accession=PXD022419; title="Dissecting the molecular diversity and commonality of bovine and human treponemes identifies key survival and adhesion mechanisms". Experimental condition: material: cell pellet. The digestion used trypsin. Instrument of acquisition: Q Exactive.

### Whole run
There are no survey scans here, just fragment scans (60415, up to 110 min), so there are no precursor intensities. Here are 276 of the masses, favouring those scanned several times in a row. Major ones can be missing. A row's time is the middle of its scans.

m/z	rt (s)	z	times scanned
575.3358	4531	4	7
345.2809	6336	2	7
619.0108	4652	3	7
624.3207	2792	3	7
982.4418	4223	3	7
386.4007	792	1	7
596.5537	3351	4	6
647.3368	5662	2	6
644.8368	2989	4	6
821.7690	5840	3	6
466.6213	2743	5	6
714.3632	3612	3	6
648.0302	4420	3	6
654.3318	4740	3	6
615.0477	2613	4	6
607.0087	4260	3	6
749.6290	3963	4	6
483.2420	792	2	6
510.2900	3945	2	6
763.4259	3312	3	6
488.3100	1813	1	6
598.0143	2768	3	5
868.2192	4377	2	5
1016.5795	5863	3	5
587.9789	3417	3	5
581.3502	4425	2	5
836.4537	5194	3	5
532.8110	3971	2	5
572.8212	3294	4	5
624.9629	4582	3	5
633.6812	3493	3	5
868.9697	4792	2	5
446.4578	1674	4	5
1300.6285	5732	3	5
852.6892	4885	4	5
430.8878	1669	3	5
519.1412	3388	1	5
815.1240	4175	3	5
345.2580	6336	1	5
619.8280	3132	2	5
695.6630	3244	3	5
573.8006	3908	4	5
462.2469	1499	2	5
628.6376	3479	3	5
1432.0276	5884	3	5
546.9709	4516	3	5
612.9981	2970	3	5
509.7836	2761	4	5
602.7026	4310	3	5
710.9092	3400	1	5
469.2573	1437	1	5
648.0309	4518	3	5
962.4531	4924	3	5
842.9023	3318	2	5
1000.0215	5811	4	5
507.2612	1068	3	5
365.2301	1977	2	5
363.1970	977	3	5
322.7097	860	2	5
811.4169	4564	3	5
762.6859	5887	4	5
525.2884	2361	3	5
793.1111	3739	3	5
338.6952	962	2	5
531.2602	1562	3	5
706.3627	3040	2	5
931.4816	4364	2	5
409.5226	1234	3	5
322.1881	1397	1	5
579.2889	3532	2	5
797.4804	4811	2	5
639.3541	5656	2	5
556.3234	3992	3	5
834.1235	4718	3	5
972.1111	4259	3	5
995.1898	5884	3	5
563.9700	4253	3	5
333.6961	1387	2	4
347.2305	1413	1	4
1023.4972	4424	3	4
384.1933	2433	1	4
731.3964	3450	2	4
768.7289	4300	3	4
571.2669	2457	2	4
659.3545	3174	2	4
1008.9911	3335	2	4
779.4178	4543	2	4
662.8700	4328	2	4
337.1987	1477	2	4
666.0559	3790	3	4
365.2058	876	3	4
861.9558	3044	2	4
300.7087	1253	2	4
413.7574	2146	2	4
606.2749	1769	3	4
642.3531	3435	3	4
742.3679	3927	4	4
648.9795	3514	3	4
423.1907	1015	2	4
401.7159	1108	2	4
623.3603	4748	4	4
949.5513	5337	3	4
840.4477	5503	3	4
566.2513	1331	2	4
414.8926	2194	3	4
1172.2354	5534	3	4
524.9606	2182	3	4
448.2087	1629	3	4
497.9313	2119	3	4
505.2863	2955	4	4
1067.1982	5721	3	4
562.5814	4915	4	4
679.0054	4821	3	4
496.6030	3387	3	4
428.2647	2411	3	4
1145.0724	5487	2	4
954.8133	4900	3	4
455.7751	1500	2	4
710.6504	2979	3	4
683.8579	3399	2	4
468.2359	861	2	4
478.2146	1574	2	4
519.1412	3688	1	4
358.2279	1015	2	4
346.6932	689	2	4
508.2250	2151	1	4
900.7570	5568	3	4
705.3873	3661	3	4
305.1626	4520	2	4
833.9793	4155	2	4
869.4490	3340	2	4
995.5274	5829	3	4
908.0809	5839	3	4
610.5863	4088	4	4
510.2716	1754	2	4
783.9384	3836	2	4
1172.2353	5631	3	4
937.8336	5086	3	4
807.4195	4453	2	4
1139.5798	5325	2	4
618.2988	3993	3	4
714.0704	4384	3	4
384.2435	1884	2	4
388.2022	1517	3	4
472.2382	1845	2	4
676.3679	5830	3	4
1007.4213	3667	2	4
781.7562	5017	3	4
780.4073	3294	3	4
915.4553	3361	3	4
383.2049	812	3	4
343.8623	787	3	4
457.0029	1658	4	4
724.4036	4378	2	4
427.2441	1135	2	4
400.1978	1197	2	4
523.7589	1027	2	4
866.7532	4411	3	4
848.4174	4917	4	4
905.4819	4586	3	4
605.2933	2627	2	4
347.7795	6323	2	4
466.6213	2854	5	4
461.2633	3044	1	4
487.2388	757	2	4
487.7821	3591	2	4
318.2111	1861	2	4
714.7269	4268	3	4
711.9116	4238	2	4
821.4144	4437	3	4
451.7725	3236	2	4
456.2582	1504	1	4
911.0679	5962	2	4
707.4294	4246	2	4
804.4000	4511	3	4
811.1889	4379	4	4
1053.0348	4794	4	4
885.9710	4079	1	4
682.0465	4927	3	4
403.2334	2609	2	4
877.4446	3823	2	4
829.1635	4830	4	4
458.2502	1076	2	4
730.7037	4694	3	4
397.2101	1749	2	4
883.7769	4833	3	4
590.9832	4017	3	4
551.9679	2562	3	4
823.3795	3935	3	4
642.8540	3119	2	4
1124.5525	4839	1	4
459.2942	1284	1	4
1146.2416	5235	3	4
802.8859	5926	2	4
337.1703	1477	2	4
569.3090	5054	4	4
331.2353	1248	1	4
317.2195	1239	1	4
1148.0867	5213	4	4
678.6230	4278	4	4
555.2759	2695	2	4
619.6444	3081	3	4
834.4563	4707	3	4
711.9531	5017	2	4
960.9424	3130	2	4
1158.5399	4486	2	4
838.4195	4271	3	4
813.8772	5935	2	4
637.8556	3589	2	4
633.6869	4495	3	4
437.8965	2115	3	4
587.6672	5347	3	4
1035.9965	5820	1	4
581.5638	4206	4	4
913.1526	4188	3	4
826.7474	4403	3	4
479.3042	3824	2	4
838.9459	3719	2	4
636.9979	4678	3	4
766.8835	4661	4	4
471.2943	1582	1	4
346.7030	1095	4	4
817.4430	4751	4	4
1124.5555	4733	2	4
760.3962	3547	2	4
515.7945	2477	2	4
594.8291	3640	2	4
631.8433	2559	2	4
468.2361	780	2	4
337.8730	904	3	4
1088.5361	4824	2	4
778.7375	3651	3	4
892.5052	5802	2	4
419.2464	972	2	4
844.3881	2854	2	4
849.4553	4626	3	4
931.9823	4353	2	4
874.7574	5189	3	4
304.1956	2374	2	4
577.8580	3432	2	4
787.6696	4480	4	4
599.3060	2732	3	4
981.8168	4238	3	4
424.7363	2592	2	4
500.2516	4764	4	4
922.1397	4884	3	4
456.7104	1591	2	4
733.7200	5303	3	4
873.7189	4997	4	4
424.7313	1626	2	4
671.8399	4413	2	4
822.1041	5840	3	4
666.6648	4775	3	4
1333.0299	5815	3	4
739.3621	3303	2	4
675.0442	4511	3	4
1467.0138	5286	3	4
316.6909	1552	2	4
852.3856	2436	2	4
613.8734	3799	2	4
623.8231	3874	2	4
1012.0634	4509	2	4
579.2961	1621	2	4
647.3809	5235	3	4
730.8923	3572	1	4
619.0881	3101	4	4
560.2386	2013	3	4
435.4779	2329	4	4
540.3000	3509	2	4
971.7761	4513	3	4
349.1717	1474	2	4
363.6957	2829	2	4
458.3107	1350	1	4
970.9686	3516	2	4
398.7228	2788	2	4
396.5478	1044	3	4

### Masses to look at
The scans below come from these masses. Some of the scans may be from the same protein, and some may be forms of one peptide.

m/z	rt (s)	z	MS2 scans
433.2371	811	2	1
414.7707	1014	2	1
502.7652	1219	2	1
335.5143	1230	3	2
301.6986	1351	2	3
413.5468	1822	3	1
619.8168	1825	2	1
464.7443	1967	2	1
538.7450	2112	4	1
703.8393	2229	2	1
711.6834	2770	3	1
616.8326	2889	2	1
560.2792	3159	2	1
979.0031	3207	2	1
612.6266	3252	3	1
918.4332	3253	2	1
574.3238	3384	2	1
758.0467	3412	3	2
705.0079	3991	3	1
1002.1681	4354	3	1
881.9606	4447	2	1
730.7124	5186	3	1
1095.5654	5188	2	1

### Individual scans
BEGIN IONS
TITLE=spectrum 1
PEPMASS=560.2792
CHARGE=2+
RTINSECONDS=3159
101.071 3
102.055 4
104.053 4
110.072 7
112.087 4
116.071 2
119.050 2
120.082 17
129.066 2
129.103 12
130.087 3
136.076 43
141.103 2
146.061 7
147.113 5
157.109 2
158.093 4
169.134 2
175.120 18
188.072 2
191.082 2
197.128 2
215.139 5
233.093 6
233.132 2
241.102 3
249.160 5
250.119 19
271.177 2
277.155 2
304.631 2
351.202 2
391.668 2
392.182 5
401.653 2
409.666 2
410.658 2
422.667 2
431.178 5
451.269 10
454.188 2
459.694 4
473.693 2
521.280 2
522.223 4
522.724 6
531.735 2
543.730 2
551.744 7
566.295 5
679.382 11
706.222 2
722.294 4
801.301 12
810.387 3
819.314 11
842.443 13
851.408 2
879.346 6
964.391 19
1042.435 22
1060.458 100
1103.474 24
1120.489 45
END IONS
Leading candidate: NYYLDYIR (high)
From: MptD family putative ECF transporter S component (FUT82_16980, A0A0B7GV95, Treponema phagedenis)
What each peak is: Y immonium 136.076; a2 250.119; y1 175.120; y6 842.443; y5 679.382; y3 451.269; int YLD 392.182; y4 566.295; y1-NH3 158.093; R-NH3 immonium 112.087; y2-NH3 271.177; y1-H2O 157.109

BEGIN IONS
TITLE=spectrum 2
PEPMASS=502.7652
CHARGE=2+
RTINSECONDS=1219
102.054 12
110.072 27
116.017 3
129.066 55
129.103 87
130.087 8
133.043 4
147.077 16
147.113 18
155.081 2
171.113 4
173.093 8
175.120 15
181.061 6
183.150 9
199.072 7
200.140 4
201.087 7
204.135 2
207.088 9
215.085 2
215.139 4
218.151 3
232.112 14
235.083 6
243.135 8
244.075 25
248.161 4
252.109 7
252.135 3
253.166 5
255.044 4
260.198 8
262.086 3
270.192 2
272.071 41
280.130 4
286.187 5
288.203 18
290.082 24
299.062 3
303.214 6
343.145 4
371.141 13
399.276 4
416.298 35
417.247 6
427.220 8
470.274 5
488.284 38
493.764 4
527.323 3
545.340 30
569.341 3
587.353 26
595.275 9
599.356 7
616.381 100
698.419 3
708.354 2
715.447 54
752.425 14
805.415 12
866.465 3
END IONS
Leading candidate: EC[Carbamidomethyl]VAELRK (high)
From: Protein translocase subunit SecE (secE, A0A0B7GZL3, Treponema phagedenis)
What each peak is: y5 616.381; y1-H2O 129.103; y6 715.447; b2-H2O 272.071; y3 416.298; y4 545.340; b2 290.082; y1 147.113; b3-H2O 371.141; a1 102.054; y1-NH3 130.087; int EL 243.135; int AE-CO 173.093; int AE 201.087; y5-NH3 599.356; y2 303.214; int AELR 470.274; y2-NH3 286.187; int VA 171.113; int EL-CO 215.139; C(cam) immonium 133.043; y3-NH3 399.276; p-H2O(2+) 493.764; a2 262.086; y6-NH3 698.419; int LR 270.192

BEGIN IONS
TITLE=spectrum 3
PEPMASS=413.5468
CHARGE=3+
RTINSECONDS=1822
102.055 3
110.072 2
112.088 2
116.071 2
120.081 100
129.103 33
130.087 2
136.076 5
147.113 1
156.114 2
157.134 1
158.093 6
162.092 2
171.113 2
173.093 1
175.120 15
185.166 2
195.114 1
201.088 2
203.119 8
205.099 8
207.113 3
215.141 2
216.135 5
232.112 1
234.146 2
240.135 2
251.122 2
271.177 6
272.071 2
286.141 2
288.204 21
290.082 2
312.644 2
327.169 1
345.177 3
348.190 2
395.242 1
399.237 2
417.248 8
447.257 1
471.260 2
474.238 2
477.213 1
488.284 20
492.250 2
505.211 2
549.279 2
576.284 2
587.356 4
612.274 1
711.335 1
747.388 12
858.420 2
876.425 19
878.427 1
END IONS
Leading candidate: FSKEC[Carbamidomethyl]VAELR (high)
From: Protein translocase subunit SecE (secE, A0A0B7GZL3, Treponema phagedenis)
What each peak is: F immonium 120.081; y2 288.204; y4 488.284; y7 876.425; y1 175.120; y6 747.388; y3 417.248; y1-NH3 158.093; y2-NH3 271.177; int SK 216.135; y5 587.356; a2 207.113; E immonium 102.055; int SKE 345.177; b4 492.250; int AE 201.088; y3-H2O 399.237; b4-H2O 474.238; int VA 171.113; y4-NH3 471.260; int SKEC[Carbamidomethyl] 505.211; int EC[Carbamidomethyl] 290.082; R-NH3 immonium 112.088; int EC[Carbamidomethyl]-H2O 272.071; y7-H2O 858.420; int AE-CO 173.093; int SKE-H2O 327.169

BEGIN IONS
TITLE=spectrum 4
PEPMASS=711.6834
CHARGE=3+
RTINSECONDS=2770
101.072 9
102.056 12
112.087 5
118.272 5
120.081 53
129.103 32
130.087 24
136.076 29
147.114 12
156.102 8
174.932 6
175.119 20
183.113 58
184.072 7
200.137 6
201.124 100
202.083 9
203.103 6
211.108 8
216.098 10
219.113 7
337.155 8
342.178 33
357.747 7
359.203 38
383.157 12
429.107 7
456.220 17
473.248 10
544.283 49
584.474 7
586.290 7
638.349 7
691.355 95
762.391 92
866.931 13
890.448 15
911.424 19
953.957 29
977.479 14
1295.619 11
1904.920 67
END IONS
Leading candidate: EVGDAVRDSINSQAFANPSR (high)
From: Putative cysteine desulfurase family protein (TPHV1_150046, A0A0B7GRC4, Treponema phagedenis)
What each peak is: a2 201.124; y6 691.355; y7 762.391; y18 1904.920; F immonium 120.081; y5 544.283; y3 359.203; y3-NH3 342.178; y1 175.119; b9-H2O 911.424; y4-NH3 456.220; y8 890.448; y9 977.479; y16(2+) 866.931; b4-H2O 383.157; a1 102.056; int SQ 216.098; y4 473.248; Q immonium 101.072; int NS 202.083; b2-H2O 211.108; int AF 219.113; int NS-H2O 184.072; R-NH3 immonium 112.087

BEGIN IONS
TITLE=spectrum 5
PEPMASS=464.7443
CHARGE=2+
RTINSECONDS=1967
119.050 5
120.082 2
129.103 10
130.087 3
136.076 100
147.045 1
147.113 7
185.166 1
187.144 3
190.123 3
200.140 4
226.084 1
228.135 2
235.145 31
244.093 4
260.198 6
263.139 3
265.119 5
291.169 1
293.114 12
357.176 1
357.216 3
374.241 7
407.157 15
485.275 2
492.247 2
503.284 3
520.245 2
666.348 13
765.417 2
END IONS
Leading candidate: YVYENLK (high)
From: Putative cysteine desulfurase family protein (TPHV1_150046, A0A0B7GRC4, Treponema phagedenis)
What each peak is: Y immonium 136.076; a2 235.145; int YEN 407.157; y5 666.348; int YE 293.114; y1-H2O 129.103; y3 374.241; y1 147.113; y2 260.198; int YE-CO 265.119; int NL-CO 200.140; int EN 244.093; y3-NH3 357.216; y4 503.284; y1-NH3 130.087; b2 263.139; y6 765.417; y4-H2O 485.275; int NL 228.135; int YENL 520.245; int EN-H2O 226.084; int ENL 357.176

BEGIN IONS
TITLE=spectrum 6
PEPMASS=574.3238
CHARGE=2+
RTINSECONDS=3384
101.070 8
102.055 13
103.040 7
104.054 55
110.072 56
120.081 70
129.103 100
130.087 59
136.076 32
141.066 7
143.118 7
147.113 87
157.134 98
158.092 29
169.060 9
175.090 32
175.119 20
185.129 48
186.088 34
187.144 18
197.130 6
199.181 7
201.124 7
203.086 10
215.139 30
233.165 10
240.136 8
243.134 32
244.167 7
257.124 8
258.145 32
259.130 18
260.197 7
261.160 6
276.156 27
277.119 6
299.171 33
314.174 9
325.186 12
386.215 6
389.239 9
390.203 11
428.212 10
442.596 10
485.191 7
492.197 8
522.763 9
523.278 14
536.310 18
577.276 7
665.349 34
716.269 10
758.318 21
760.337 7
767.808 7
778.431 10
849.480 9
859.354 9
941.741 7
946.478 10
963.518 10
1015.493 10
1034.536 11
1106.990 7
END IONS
Leading candidate: LANALEFIEK (high)
From: ABC transporter ATP-binding protein (FUT82_08975, A0AAE6M8V1, Treponema phagedenis)
What each peak is: y1-H2O 129.103; a2 157.134; y1 147.113; F immonium 120.081; y1-NH3 130.087; b2 185.129; y5 665.349; int AN 186.088; b3 299.171; int LE 243.134; y2-H2O 258.145; int LE-CO 215.139; int AN-CO 158.092; y2 276.156; y4 536.310; y2-NH3 259.130; E immonium 102.055; int LEF 390.203; y8-NH3 946.478; y8 963.518; y6 778.431; int FI-CO 233.165; int NALE 428.212; int ALE 314.174; y7 849.480; y3 389.239; int ANA 257.124; int FI 261.160; int EF 277.119

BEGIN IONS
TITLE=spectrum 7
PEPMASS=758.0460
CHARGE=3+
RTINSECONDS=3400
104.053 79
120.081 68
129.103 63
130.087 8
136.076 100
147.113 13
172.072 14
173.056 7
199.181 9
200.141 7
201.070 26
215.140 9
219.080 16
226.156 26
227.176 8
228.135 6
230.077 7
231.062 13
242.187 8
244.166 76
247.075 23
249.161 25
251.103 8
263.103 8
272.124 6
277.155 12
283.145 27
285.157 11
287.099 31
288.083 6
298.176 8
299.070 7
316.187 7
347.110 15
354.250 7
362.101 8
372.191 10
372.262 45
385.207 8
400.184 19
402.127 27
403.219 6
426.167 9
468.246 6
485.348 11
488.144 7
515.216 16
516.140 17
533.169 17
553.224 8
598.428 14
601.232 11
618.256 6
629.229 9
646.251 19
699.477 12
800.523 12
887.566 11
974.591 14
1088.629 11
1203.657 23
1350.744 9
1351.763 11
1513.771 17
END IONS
Leading candidate: MDDGNIIYFDNSSTTLIKPK (high)
From: Putative cysteine desulfurase family protein (TPHV1_150046, A0A0B7GRC4, Treponema phagedenis)
What each peak is: Y immonium 136.076; M immonium 104.053; y2 244.166; F immonium 120.081; y1-H2O 129.103; y3 372.262; int DGN 287.099; int DDGN 402.127; y2-H2O 226.156; int IY-CO 249.161; y11 1203.657; b2 247.075; int DGNI 400.184; b6 646.251; b5 533.169; y13 1513.771; b5-NH3 516.140; a2 219.080; int GN 172.072; y5 598.428; y9 974.591; int DD 231.062; y1 147.113; y7 800.523; int IY 277.155; y6 699.477; y8 887.566; y4 485.348; int GNI 285.157; y10 1088.629; int II-CO 199.181; y12 1350.744; b6-NH3 629.229; int YFD 426.167; int TL 215.140; int II 227.176; b3 362.101; int IK 242.187; y1-NH3 130.087; int TTL-H2O 298.176; int FD 263.103; int DG 173.056; int NI-CO 200.141; y3-H2O 354.250; int TTL 316.187; int DN 230.077; int NI 228.135; a6 618.256; int DDG 288.083; int STTL 403.219

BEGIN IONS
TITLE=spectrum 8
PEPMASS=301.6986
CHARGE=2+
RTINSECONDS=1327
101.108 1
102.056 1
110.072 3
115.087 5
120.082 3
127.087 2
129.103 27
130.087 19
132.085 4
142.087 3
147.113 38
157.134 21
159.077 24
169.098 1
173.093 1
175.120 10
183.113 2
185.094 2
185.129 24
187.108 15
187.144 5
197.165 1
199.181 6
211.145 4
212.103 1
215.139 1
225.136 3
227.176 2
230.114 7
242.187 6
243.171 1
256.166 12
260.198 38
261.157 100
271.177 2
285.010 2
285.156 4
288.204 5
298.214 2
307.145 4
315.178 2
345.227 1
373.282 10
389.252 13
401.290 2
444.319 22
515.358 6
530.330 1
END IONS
Leading candidate: unassigned

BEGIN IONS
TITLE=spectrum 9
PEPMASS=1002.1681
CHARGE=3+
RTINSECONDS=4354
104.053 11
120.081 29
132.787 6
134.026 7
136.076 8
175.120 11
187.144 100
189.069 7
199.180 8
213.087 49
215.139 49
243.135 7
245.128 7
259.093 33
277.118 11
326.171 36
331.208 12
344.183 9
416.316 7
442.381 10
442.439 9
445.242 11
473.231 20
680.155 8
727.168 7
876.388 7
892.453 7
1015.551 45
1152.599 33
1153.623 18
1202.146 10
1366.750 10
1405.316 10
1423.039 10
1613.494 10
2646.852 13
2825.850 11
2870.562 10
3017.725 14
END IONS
Leading candidate: TLEEMPDIFEYGTINVHSNAGLLEGVR (fairly high)
From: Putative cysteine desulfurase family protein (TPHV1_150046, A0A0B7GRC4, Treponema phagedenis)
What each peak is: a2 187.144; int PD 213.087; b2 215.139; y10 1015.551; b3-H2O 326.171; int EE 259.093; y11 1152.599; F immonium 120.081; b4 473.231; y3 331.208; int FE 277.118; M immonium 104.053; y1 175.120; b3 344.183; Y immonium 136.076; int LE 243.135

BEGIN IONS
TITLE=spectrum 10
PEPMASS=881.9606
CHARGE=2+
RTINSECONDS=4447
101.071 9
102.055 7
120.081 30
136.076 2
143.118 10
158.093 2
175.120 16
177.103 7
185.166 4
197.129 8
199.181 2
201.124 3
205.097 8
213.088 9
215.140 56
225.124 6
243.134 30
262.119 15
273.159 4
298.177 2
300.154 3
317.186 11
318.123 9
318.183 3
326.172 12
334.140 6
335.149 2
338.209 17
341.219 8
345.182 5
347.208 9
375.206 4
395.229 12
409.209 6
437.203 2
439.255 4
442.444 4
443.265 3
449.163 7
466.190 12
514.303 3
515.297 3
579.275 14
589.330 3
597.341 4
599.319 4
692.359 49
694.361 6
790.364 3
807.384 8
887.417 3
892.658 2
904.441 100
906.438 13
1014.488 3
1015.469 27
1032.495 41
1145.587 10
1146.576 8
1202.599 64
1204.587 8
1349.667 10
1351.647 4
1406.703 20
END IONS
Leading candidate: no confident match
Seems to contain ions of: ELLGFGIQPDIIMC[Carbamidomethyl]R, charge 2, m/z 881.46; its peaks: y1 175.120; b2 243.134; y2 335.149; y3 466.190; y4 579.275; y5 692.359; y6 807.384; y7 904.441; y8 1032.495; y9 1145.587; y10 1202.599; y11 1349.667

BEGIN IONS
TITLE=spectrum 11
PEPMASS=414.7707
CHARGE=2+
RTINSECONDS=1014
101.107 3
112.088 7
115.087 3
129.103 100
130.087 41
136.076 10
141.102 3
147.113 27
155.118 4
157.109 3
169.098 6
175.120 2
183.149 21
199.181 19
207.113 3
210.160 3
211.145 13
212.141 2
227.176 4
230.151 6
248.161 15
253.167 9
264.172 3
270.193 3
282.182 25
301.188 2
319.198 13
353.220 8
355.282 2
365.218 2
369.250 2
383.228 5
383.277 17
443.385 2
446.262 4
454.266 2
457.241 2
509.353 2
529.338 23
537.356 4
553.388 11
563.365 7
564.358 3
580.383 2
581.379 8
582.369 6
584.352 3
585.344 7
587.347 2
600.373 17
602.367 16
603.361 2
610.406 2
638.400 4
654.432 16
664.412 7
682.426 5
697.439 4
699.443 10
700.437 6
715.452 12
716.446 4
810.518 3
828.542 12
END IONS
Leading candidate: LIRPTTK (high)
From: Putative cysteine desulfurase family protein (TPHV1_150046, A0A0B7GRC4, Treponema phagedenis)
What each peak is: y1-H2O 129.103; y1-NH3 130.087; y1 147.113; a2 199.181; b3 383.277; y5 602.367; a6 654.432; y2 248.161; y6 715.452; b5 581.379; R-NH3 immonium 112.088; b6-H2O 664.412; b5-H2O 563.365; y2-H2O 230.151; b6 682.426; y6-H2O 697.439; b2 227.176; y4 446.262; K immonium 101.107; y5-H2O 584.352; a3 355.282
Likely interfering peptide: KVAPLATK, charge 2, m/z 414.27; its peaks: y3 319.198; y5 529.338; b6 580.383; y6 600.373; y7 699.443

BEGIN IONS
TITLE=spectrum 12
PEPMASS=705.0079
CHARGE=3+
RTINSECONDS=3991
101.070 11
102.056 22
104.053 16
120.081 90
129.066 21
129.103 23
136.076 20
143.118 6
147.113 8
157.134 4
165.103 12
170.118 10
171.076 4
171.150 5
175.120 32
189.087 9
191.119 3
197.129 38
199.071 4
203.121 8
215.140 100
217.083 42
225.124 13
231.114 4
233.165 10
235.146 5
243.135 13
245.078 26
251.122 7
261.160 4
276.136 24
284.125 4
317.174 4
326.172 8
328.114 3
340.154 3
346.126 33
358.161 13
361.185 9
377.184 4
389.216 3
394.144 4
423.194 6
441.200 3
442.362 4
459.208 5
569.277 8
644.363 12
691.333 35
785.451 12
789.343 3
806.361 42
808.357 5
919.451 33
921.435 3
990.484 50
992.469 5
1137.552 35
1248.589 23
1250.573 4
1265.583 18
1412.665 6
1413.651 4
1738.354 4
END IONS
Leading candidate: EITDELFQFAIDC[Carbamidomethyl]NNKR (high)
From: Initiation factor, subunit 2 family protein (FUT82_07240, A0A0B7GPJ1, Treponema phagedenis)
What each peak is: a2 215.140; F immonium 120.081; y8 990.484; y6 806.361; int TD 217.083; y9 1137.552; y5 691.333; int TDE 346.126; y7 919.451; y1 175.120; int DE 245.078; int FQ 276.136; y10-NH3 1248.589; a1 102.056; b2-H2O 225.124; b2 243.135; int DEL 358.161; Q immonium 101.070; int LF-CO 233.165; int TD-CO 189.087; b3-H2O 326.172; y9(2+) 569.277; y11 1412.665; b4 459.208; int TD-H2O 199.071; int LF 261.160; int DEL-H2O 340.154; b4-H2O 441.200; y6-NH3 789.343; int TDE-H2O 328.114

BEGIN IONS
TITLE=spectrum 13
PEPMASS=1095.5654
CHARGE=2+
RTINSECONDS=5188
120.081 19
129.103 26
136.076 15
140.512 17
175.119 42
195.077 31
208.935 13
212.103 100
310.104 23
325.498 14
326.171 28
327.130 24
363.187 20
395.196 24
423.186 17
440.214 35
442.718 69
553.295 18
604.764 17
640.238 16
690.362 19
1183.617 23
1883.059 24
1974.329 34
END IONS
Leading candidate: NPDILIFDEATSALDVISEK (fairly high)
From: ABC transporter ATP-binding protein (FUT82_08975, A0AAE6M8V1, Treponema phagedenis)
What each peak is: b2 212.103; b4 440.214; b2-NH3 195.077; int PDI 326.171; y1-H2O 129.103; b3 327.130; b3-NH3 310.104; y3 363.187; F immonium 120.081; y6 690.362; b5 553.295; b4-NH3 423.186

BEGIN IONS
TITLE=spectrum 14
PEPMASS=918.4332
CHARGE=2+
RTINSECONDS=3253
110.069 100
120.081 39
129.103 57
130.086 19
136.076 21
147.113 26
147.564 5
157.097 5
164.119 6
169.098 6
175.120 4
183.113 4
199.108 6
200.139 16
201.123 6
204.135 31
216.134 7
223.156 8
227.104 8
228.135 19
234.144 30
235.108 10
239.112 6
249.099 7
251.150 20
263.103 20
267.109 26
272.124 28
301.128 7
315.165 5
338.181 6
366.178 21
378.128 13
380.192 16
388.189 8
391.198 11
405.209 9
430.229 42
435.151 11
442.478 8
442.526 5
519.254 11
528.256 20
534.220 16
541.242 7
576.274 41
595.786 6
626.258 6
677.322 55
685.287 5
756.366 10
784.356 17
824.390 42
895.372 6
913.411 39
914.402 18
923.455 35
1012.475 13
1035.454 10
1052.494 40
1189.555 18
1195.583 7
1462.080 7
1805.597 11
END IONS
Leading candidate: VGDFDLHEVFTGGGGNSK (high)
From: Putative cysteine desulfurase family protein (TPHV1_150046, A0A0B7GRC4, Treponema phagedenis)
What each peak is: H immonium 110.069; a2 129.103; y8 677.322; y9 824.390; y7 576.274; y11 1052.494; F immonium 120.081; b8 913.411; y10 923.455; y2 234.144; b3 272.124; int HE 267.109; y1 147.113; int DLH 366.178; int DF 263.103; int LH 251.150; y1-NH3 130.086; y12 1189.555; b7 784.356; int LHE 380.192; b5 534.220; b9 1012.475; int DFD 378.128; int GDFD 435.151; y6 519.254; a7 756.366; int DF-CO 235.108; y4 405.209; int LH-CO 223.156; y2-H2O 216.134; int HE-H2O 249.099; int HE-CO 239.112; b2 157.097

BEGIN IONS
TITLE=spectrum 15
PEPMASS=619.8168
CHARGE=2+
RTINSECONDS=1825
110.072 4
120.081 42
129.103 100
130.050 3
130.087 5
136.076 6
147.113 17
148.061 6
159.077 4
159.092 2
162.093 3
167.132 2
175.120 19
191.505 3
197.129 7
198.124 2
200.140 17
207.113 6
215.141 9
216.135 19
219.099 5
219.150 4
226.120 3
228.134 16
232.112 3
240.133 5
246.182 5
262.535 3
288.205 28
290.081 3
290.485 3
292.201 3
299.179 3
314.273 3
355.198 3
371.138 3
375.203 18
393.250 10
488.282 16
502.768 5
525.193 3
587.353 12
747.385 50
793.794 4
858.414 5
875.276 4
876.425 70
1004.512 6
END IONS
Same neutral mass as scan 3, at another charge and at about the same time. Recurring here: scan 3's y1, y2, y4, y5, y6 and y7.
Leading candidate: FSKEC[Carbamidomethyl]VAELR (high)
From: Protein translocase subunit SecE (secE, A0A0B7GZL3, Treponema phagedenis)
What each peak is: y7 876.425; y6 747.385; F immonium 120.081; y2 288.205; int SK 216.135; y1 175.120; y4 488.282; y5 587.353; a2 207.113; y8 1004.512; y8(2+) 502.768; y7-H2O 858.414; int EC[Carbamidomethyl] 290.081; int SK-H2O 198.124

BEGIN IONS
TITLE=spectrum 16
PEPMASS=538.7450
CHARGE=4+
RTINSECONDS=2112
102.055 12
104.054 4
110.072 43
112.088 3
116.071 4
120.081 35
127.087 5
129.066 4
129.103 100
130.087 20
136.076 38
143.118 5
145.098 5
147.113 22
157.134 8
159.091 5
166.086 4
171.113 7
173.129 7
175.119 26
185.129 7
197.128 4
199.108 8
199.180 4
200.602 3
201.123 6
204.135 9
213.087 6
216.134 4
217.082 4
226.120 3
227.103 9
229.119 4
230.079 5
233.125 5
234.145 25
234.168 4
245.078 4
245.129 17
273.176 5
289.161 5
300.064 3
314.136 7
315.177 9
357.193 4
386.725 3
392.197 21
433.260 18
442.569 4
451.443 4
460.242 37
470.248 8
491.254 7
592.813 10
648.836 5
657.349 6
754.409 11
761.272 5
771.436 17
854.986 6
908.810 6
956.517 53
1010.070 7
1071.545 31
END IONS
Leading candidate: no reliable match

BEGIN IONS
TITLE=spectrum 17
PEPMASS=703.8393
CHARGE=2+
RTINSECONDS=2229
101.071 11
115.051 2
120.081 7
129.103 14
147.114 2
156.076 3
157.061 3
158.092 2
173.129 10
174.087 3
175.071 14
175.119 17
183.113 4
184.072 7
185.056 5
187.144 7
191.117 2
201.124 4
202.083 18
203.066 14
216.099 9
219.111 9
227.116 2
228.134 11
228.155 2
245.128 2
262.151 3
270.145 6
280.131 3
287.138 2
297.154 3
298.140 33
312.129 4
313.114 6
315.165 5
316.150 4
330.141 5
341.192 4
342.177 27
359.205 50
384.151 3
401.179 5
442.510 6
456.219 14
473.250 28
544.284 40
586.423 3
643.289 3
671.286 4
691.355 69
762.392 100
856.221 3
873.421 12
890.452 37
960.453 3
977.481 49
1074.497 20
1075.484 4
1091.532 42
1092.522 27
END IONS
Compared with scan 4, this peptide measures about 726.36 Da lighter. Shared peaks include that scan's y1, y3, y4, y5, y6, y7, y8 and y9.
Leading candidate: DSINSQAFANPSR (high)
From: Putative cysteine desulfurase family protein (TPHV1_150046, A0A0B7GRC4, Treponema phagedenis)
What each peak is: y7 762.392; y6 691.355; y3 359.205; y9 977.481; y10 1091.532; y5 544.284; y8 890.452; b3-H2O 298.140; y4 473.250; y3-NH3 342.177; y10-NH3 1074.497; int NS 202.083; y1 175.119; b2 203.066; y4-NH3 456.219; a2 175.071; y8-NH3 873.421; Q immonium 101.071; int IN 228.134; int SI-CO 173.129; int SQ 216.099; int AF 219.111; int NS-H2O 184.072; F immonium 120.081; b2-H2O 185.056; int NSQ 330.141; int SIN 315.165; int NSQA 401.179; int SI-H2O 183.113; int SI 201.124; int NSQ-H2O 312.129; b3 316.150; y3-H2O 341.192; y9-NH3 960.453; int NS-CO 174.087; y2 262.151; int SIN-H2O 297.154; int AF-CO 191.117; y1-NH3 158.092; y2-NH3 245.128; int SQA 287.138

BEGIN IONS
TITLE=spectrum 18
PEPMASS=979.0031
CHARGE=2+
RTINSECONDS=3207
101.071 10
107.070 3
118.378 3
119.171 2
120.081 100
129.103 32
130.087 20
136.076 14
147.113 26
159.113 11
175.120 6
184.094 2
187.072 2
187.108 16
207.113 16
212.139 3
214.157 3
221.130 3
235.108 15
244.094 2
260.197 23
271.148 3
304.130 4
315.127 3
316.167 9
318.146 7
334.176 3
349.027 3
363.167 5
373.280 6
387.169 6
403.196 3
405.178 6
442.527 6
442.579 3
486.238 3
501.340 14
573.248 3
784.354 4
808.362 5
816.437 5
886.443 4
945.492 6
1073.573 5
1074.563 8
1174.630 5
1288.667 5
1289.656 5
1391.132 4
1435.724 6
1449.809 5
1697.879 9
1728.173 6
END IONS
Leading candidate: VSFSTFNTKEEADQLLK (high)
From: Putative cysteine desulfurase family protein (TPHV1_150046, A0A0B7GRC4, Treponema phagedenis)
What each peak is: F immonium 120.081; y1-H2O 129.103; y1 147.113; y2 260.197; y1-NH3 130.087; b2 187.108; int SF-CO 207.113; int SF 235.108; y4 501.340; a2 159.113; Q immonium 101.071; b3-H2O 316.167; y12 1435.724; y8 945.492; y3 373.280; y9 1073.573; y7 816.437; y11 1288.667; y10 1174.630; int TFN 363.167; b14-NH3(2+) 784.354; int ADQ 315.127; b3 334.176; b4-H2O 403.196; int DQ 244.094; int AD 187.072

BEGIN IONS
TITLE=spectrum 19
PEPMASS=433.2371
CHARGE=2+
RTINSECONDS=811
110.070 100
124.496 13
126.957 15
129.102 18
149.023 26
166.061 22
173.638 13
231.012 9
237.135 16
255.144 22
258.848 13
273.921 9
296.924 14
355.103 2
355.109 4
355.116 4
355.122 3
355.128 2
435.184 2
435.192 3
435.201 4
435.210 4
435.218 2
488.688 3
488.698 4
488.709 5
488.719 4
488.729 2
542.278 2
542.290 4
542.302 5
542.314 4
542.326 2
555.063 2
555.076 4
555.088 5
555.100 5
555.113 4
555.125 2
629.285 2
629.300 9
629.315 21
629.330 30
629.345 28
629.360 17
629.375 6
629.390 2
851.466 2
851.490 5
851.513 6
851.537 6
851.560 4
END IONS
Leading candidate: VHSGNVPR (fairly high)
From: Undecaprenyl/decaprenyl-phosphate alpha-N-acetylglucosaminyl 1-phosphate transferase (FUT82_07605, A0AAE6M6S7, Treponema phagedenis)
What each peak is: H immonium 110.070; y6 629.330; y2-NH3 255.144; b2 237.135; y5 542.302

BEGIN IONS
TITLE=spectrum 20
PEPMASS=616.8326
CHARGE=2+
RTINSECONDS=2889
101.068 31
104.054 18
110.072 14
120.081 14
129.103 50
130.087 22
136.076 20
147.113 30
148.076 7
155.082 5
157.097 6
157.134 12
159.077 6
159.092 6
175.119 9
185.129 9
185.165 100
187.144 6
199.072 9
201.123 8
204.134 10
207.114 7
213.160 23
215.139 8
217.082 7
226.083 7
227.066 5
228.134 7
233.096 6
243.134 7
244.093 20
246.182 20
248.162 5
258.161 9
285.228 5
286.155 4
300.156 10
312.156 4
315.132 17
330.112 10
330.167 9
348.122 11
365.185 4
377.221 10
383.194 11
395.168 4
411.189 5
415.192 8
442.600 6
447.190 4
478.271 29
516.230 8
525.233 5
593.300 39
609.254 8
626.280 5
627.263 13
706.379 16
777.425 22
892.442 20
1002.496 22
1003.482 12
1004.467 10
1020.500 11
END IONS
Leading candidate: LVQDAIDTMVK (high)
From: ABC transporter ATP-binding protein (FUT82_08975, A0AAE6M8V1, Treponema phagedenis)
What each peak is: a2 185.165; y1-H2O 129.103; y5 593.300; y1 147.113; y4 478.271; b2 213.160; y1-NH3 130.087; y7 777.425; y9-H2O 1002.496; y2 246.182; y8 892.442; int QD 244.093; M immonium 104.054; int QDA 315.132; y6 706.379; int AI-CO 157.134; y9-NH3 1003.482; y9 1020.500; int DTM 348.122; int DAI 300.156; y3 377.221; int DTM-H2O 330.112; int AI 185.129; int IDT 330.167; int DT-H2O 199.072; int DT 217.082; int VQ 228.134; int TM 233.096; int IDT-H2O 312.156; int DTMV 447.190

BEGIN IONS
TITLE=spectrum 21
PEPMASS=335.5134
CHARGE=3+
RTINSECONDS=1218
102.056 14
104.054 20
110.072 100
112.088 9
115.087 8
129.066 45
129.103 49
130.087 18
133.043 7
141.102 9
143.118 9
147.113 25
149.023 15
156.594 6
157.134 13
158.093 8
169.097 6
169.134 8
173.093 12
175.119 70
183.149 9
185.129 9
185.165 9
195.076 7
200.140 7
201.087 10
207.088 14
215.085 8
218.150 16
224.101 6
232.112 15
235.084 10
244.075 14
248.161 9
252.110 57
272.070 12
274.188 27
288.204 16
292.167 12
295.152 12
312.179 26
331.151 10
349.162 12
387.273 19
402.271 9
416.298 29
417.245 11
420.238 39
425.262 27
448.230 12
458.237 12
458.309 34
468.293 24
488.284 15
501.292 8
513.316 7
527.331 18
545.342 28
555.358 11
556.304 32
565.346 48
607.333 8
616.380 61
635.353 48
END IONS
The same neutral mass as scan 2, at another charge and at about the same time. Recurring here: scan 2's y1, y3, y4 and y5.
Leading candidate: EC[Carbamidomethyl]VAELRK (fairly high)
From: Protein translocase subunit SecE (secE, A0A0B7GZL3, Treponema phagedenis)
What each peak is: y5 616.380; y1-H2O 129.103; y3 416.298; y4 545.342; y1 147.113; y4-H2O 527.331; y1-NH3 130.087; a1 102.056; b2-H2O 272.070; R-NH3 immonium 112.088; y3-NH3(2+) 200.140; C(cam) immonium 133.043
Likely interfering peptide: HNPVMLHR, charge 3, m/z 335.18; its peaks: y1 175.119; b2 252.110; y2 312.179; b3 349.162; y3 425.262; b4 448.230; y4 556.304

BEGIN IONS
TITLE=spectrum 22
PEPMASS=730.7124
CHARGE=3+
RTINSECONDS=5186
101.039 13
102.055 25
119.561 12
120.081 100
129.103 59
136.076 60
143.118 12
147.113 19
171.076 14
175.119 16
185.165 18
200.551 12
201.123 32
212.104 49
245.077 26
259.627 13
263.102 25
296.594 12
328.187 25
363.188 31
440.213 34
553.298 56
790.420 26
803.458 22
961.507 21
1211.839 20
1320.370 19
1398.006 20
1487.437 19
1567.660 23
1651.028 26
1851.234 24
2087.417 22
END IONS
The same neutral mass as scan 13, in a different charge state and at about the same time. The peaks in common include that scan's b2, b4, b5 and y3.
Leading candidate: NPDILIFDEATSALDVISEK (fairly high)
From: ABC transporter ATP-binding protein (FUT82_08975, A0AAE6M8V1, Treponema phagedenis)
What each peak is: F immonium 120.081; y1-H2O 129.103; b5 553.298; b2 212.104; b4 440.213; y3 363.188; int LDV 328.187; E immonium 102.055; y7 803.458; y9 961.507; y1 147.113

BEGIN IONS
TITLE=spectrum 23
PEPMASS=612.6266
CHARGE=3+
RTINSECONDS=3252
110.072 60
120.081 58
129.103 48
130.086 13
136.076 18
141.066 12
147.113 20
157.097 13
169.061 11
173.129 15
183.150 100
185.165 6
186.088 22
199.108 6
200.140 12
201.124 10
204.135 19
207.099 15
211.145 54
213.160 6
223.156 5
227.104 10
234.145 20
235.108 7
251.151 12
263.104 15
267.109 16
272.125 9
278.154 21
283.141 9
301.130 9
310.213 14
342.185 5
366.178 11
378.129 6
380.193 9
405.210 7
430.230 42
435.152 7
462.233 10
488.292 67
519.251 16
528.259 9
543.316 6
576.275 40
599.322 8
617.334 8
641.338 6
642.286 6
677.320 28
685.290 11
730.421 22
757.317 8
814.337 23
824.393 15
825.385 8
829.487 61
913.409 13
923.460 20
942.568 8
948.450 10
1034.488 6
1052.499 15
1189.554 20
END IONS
Same neutral mass as scan 14, at another charge and at about the same time. The peaks in common include scan 14's y4, y6, y7, y8, y9, y10, y11 and y12.
Leading candidate: VGDFDLHEVFTGGGGNSK (high)
From: Putative cysteine desulfurase family protein (TPHV1_150046, A0A0B7GRC4, Treponema phagedenis)
What each peak is: H immonium 110.072; F immonium 120.081; a2 129.103; y7 576.275; y8 677.320; y1 147.113; y12 1189.554; y10 923.460; y2 234.145; y6 519.251; y11 1052.499; y9 824.393; y1-NH3 130.086; b2 157.097; b8 913.409; int DLH 366.178; y5 462.233; int LHE 380.193; b3 272.125; int GDFD 435.152; y4 405.210; int DFD 378.129; y11-H2O 1034.488
Likely interfering peptide: ANPIVLEPIMK, charge 2, m/z 612.86; its peaks: b2 186.088; y2 278.154; b3 283.141; y4 488.292; y5 617.334; y6 730.421; y7 829.487; y8 942.568

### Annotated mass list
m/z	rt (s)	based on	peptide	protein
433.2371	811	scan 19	VHSGNVPR	Undecaprenyl/decaprenyl-phosphate alpha-N-acetylglucosaminyl 1-phosphate transferase (A0AAE6M6S7)
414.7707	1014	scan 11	LIRPTTK	Putative cysteine desulfurase family protein (A0A0B7GRC4)
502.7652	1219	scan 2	EC[Carbamidomethyl]VAELRK	secE
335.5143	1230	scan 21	EC[Carbamidomethyl]VAELRK	secE
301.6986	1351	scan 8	not assigned	-
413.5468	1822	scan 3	FSKEC[Carbamidomethyl]VAELR	secE
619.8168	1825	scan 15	FSKEC[Carbamidomethyl]VAELR	secE
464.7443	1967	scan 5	YVYENLK	Putative cysteine desulfurase family protein (A0A0B7GRC4)
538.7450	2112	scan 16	not assigned	-
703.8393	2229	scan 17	DSINSQAFANPSR	Putative cysteine desulfurase family protein (A0A0B7GRC4)
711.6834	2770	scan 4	EVGDAVRDSINSQAFANPSR	Putative cysteine desulfurase family protein (A0A0B7GRC4)
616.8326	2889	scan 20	LVQDAIDTMVK	ABC transporter ATP-binding protein (A0AAE6M8V1)
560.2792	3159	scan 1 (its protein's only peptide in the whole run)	NYYLDYIR	MptD family putative ECF transporter S component (A0A0B7GV95) (rests on one peptide)
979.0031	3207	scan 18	VSFSTFNTKEEADQLLK	Putative cysteine desulfurase family protein (A0A0B7GRC4)
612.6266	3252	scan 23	VGDFDLHEVFTGGGGNSK	Putative cysteine desulfurase family protein (A0A0B7GRC4)
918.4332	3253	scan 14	VGDFDLHEVFTGGGGNSK	Putative cysteine desulfurase family protein (A0A0B7GRC4)
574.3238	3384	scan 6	LANALEFIEK	ABC transporter ATP-binding protein (A0AAE6M8V1)
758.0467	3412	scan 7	MDDGNIIYFDNSSTTLIKPK	Putative cysteine desulfurase family protein (A0A0B7GRC4)
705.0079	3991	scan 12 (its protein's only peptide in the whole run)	EITDELFQFAIDC[Carbamidomethyl]NNKR	Initiation factor, subunit 2 family protein (A0A0B7GPJ1) (rests on one peptide)
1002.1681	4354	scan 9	TLEEMPDIFEYGTINVHSNAGLLEGVR	Putative cysteine desulfurase family protein (A0A0B7GRC4)
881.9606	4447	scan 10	not assigned	-
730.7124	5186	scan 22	NPDILIFDEATSALDVISEK	ABC transporter ATP-binding protein (A0AAE6M8V1)
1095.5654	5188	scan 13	NPDILIFDEATSALDVISEK	ABC transporter ATP-binding protein (A0AAE6M8V1)

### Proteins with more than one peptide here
- Scans 2, 3, 15 and 21: 2 peptides of Protein translocase subunit SecE (secE, A0A0B7GZL3, Treponema phagedenis). These scans cover residues 34-44 of its 86 residues.
- Scans 4, 5, 7, 9, 11, 14, 17, 18 and 23: 8 peptides of Putative cysteine desulfurase family protein (TPHV1_150046, A0A0B7GRC4, Treponema phagedenis). These scans cover residues 1-40, 139-145, 221-238, 241-267, 287-293 and 359-375 of its 381 residues.
- Scans 6, 13, 20 and 22: 3 peptides of ABC transporter ATP-binding protein (FUT82_08975, A0AAE6M8V1, Treponema phagedenis). These scans cover residues 471-480 and 513-543 of its 596 residues.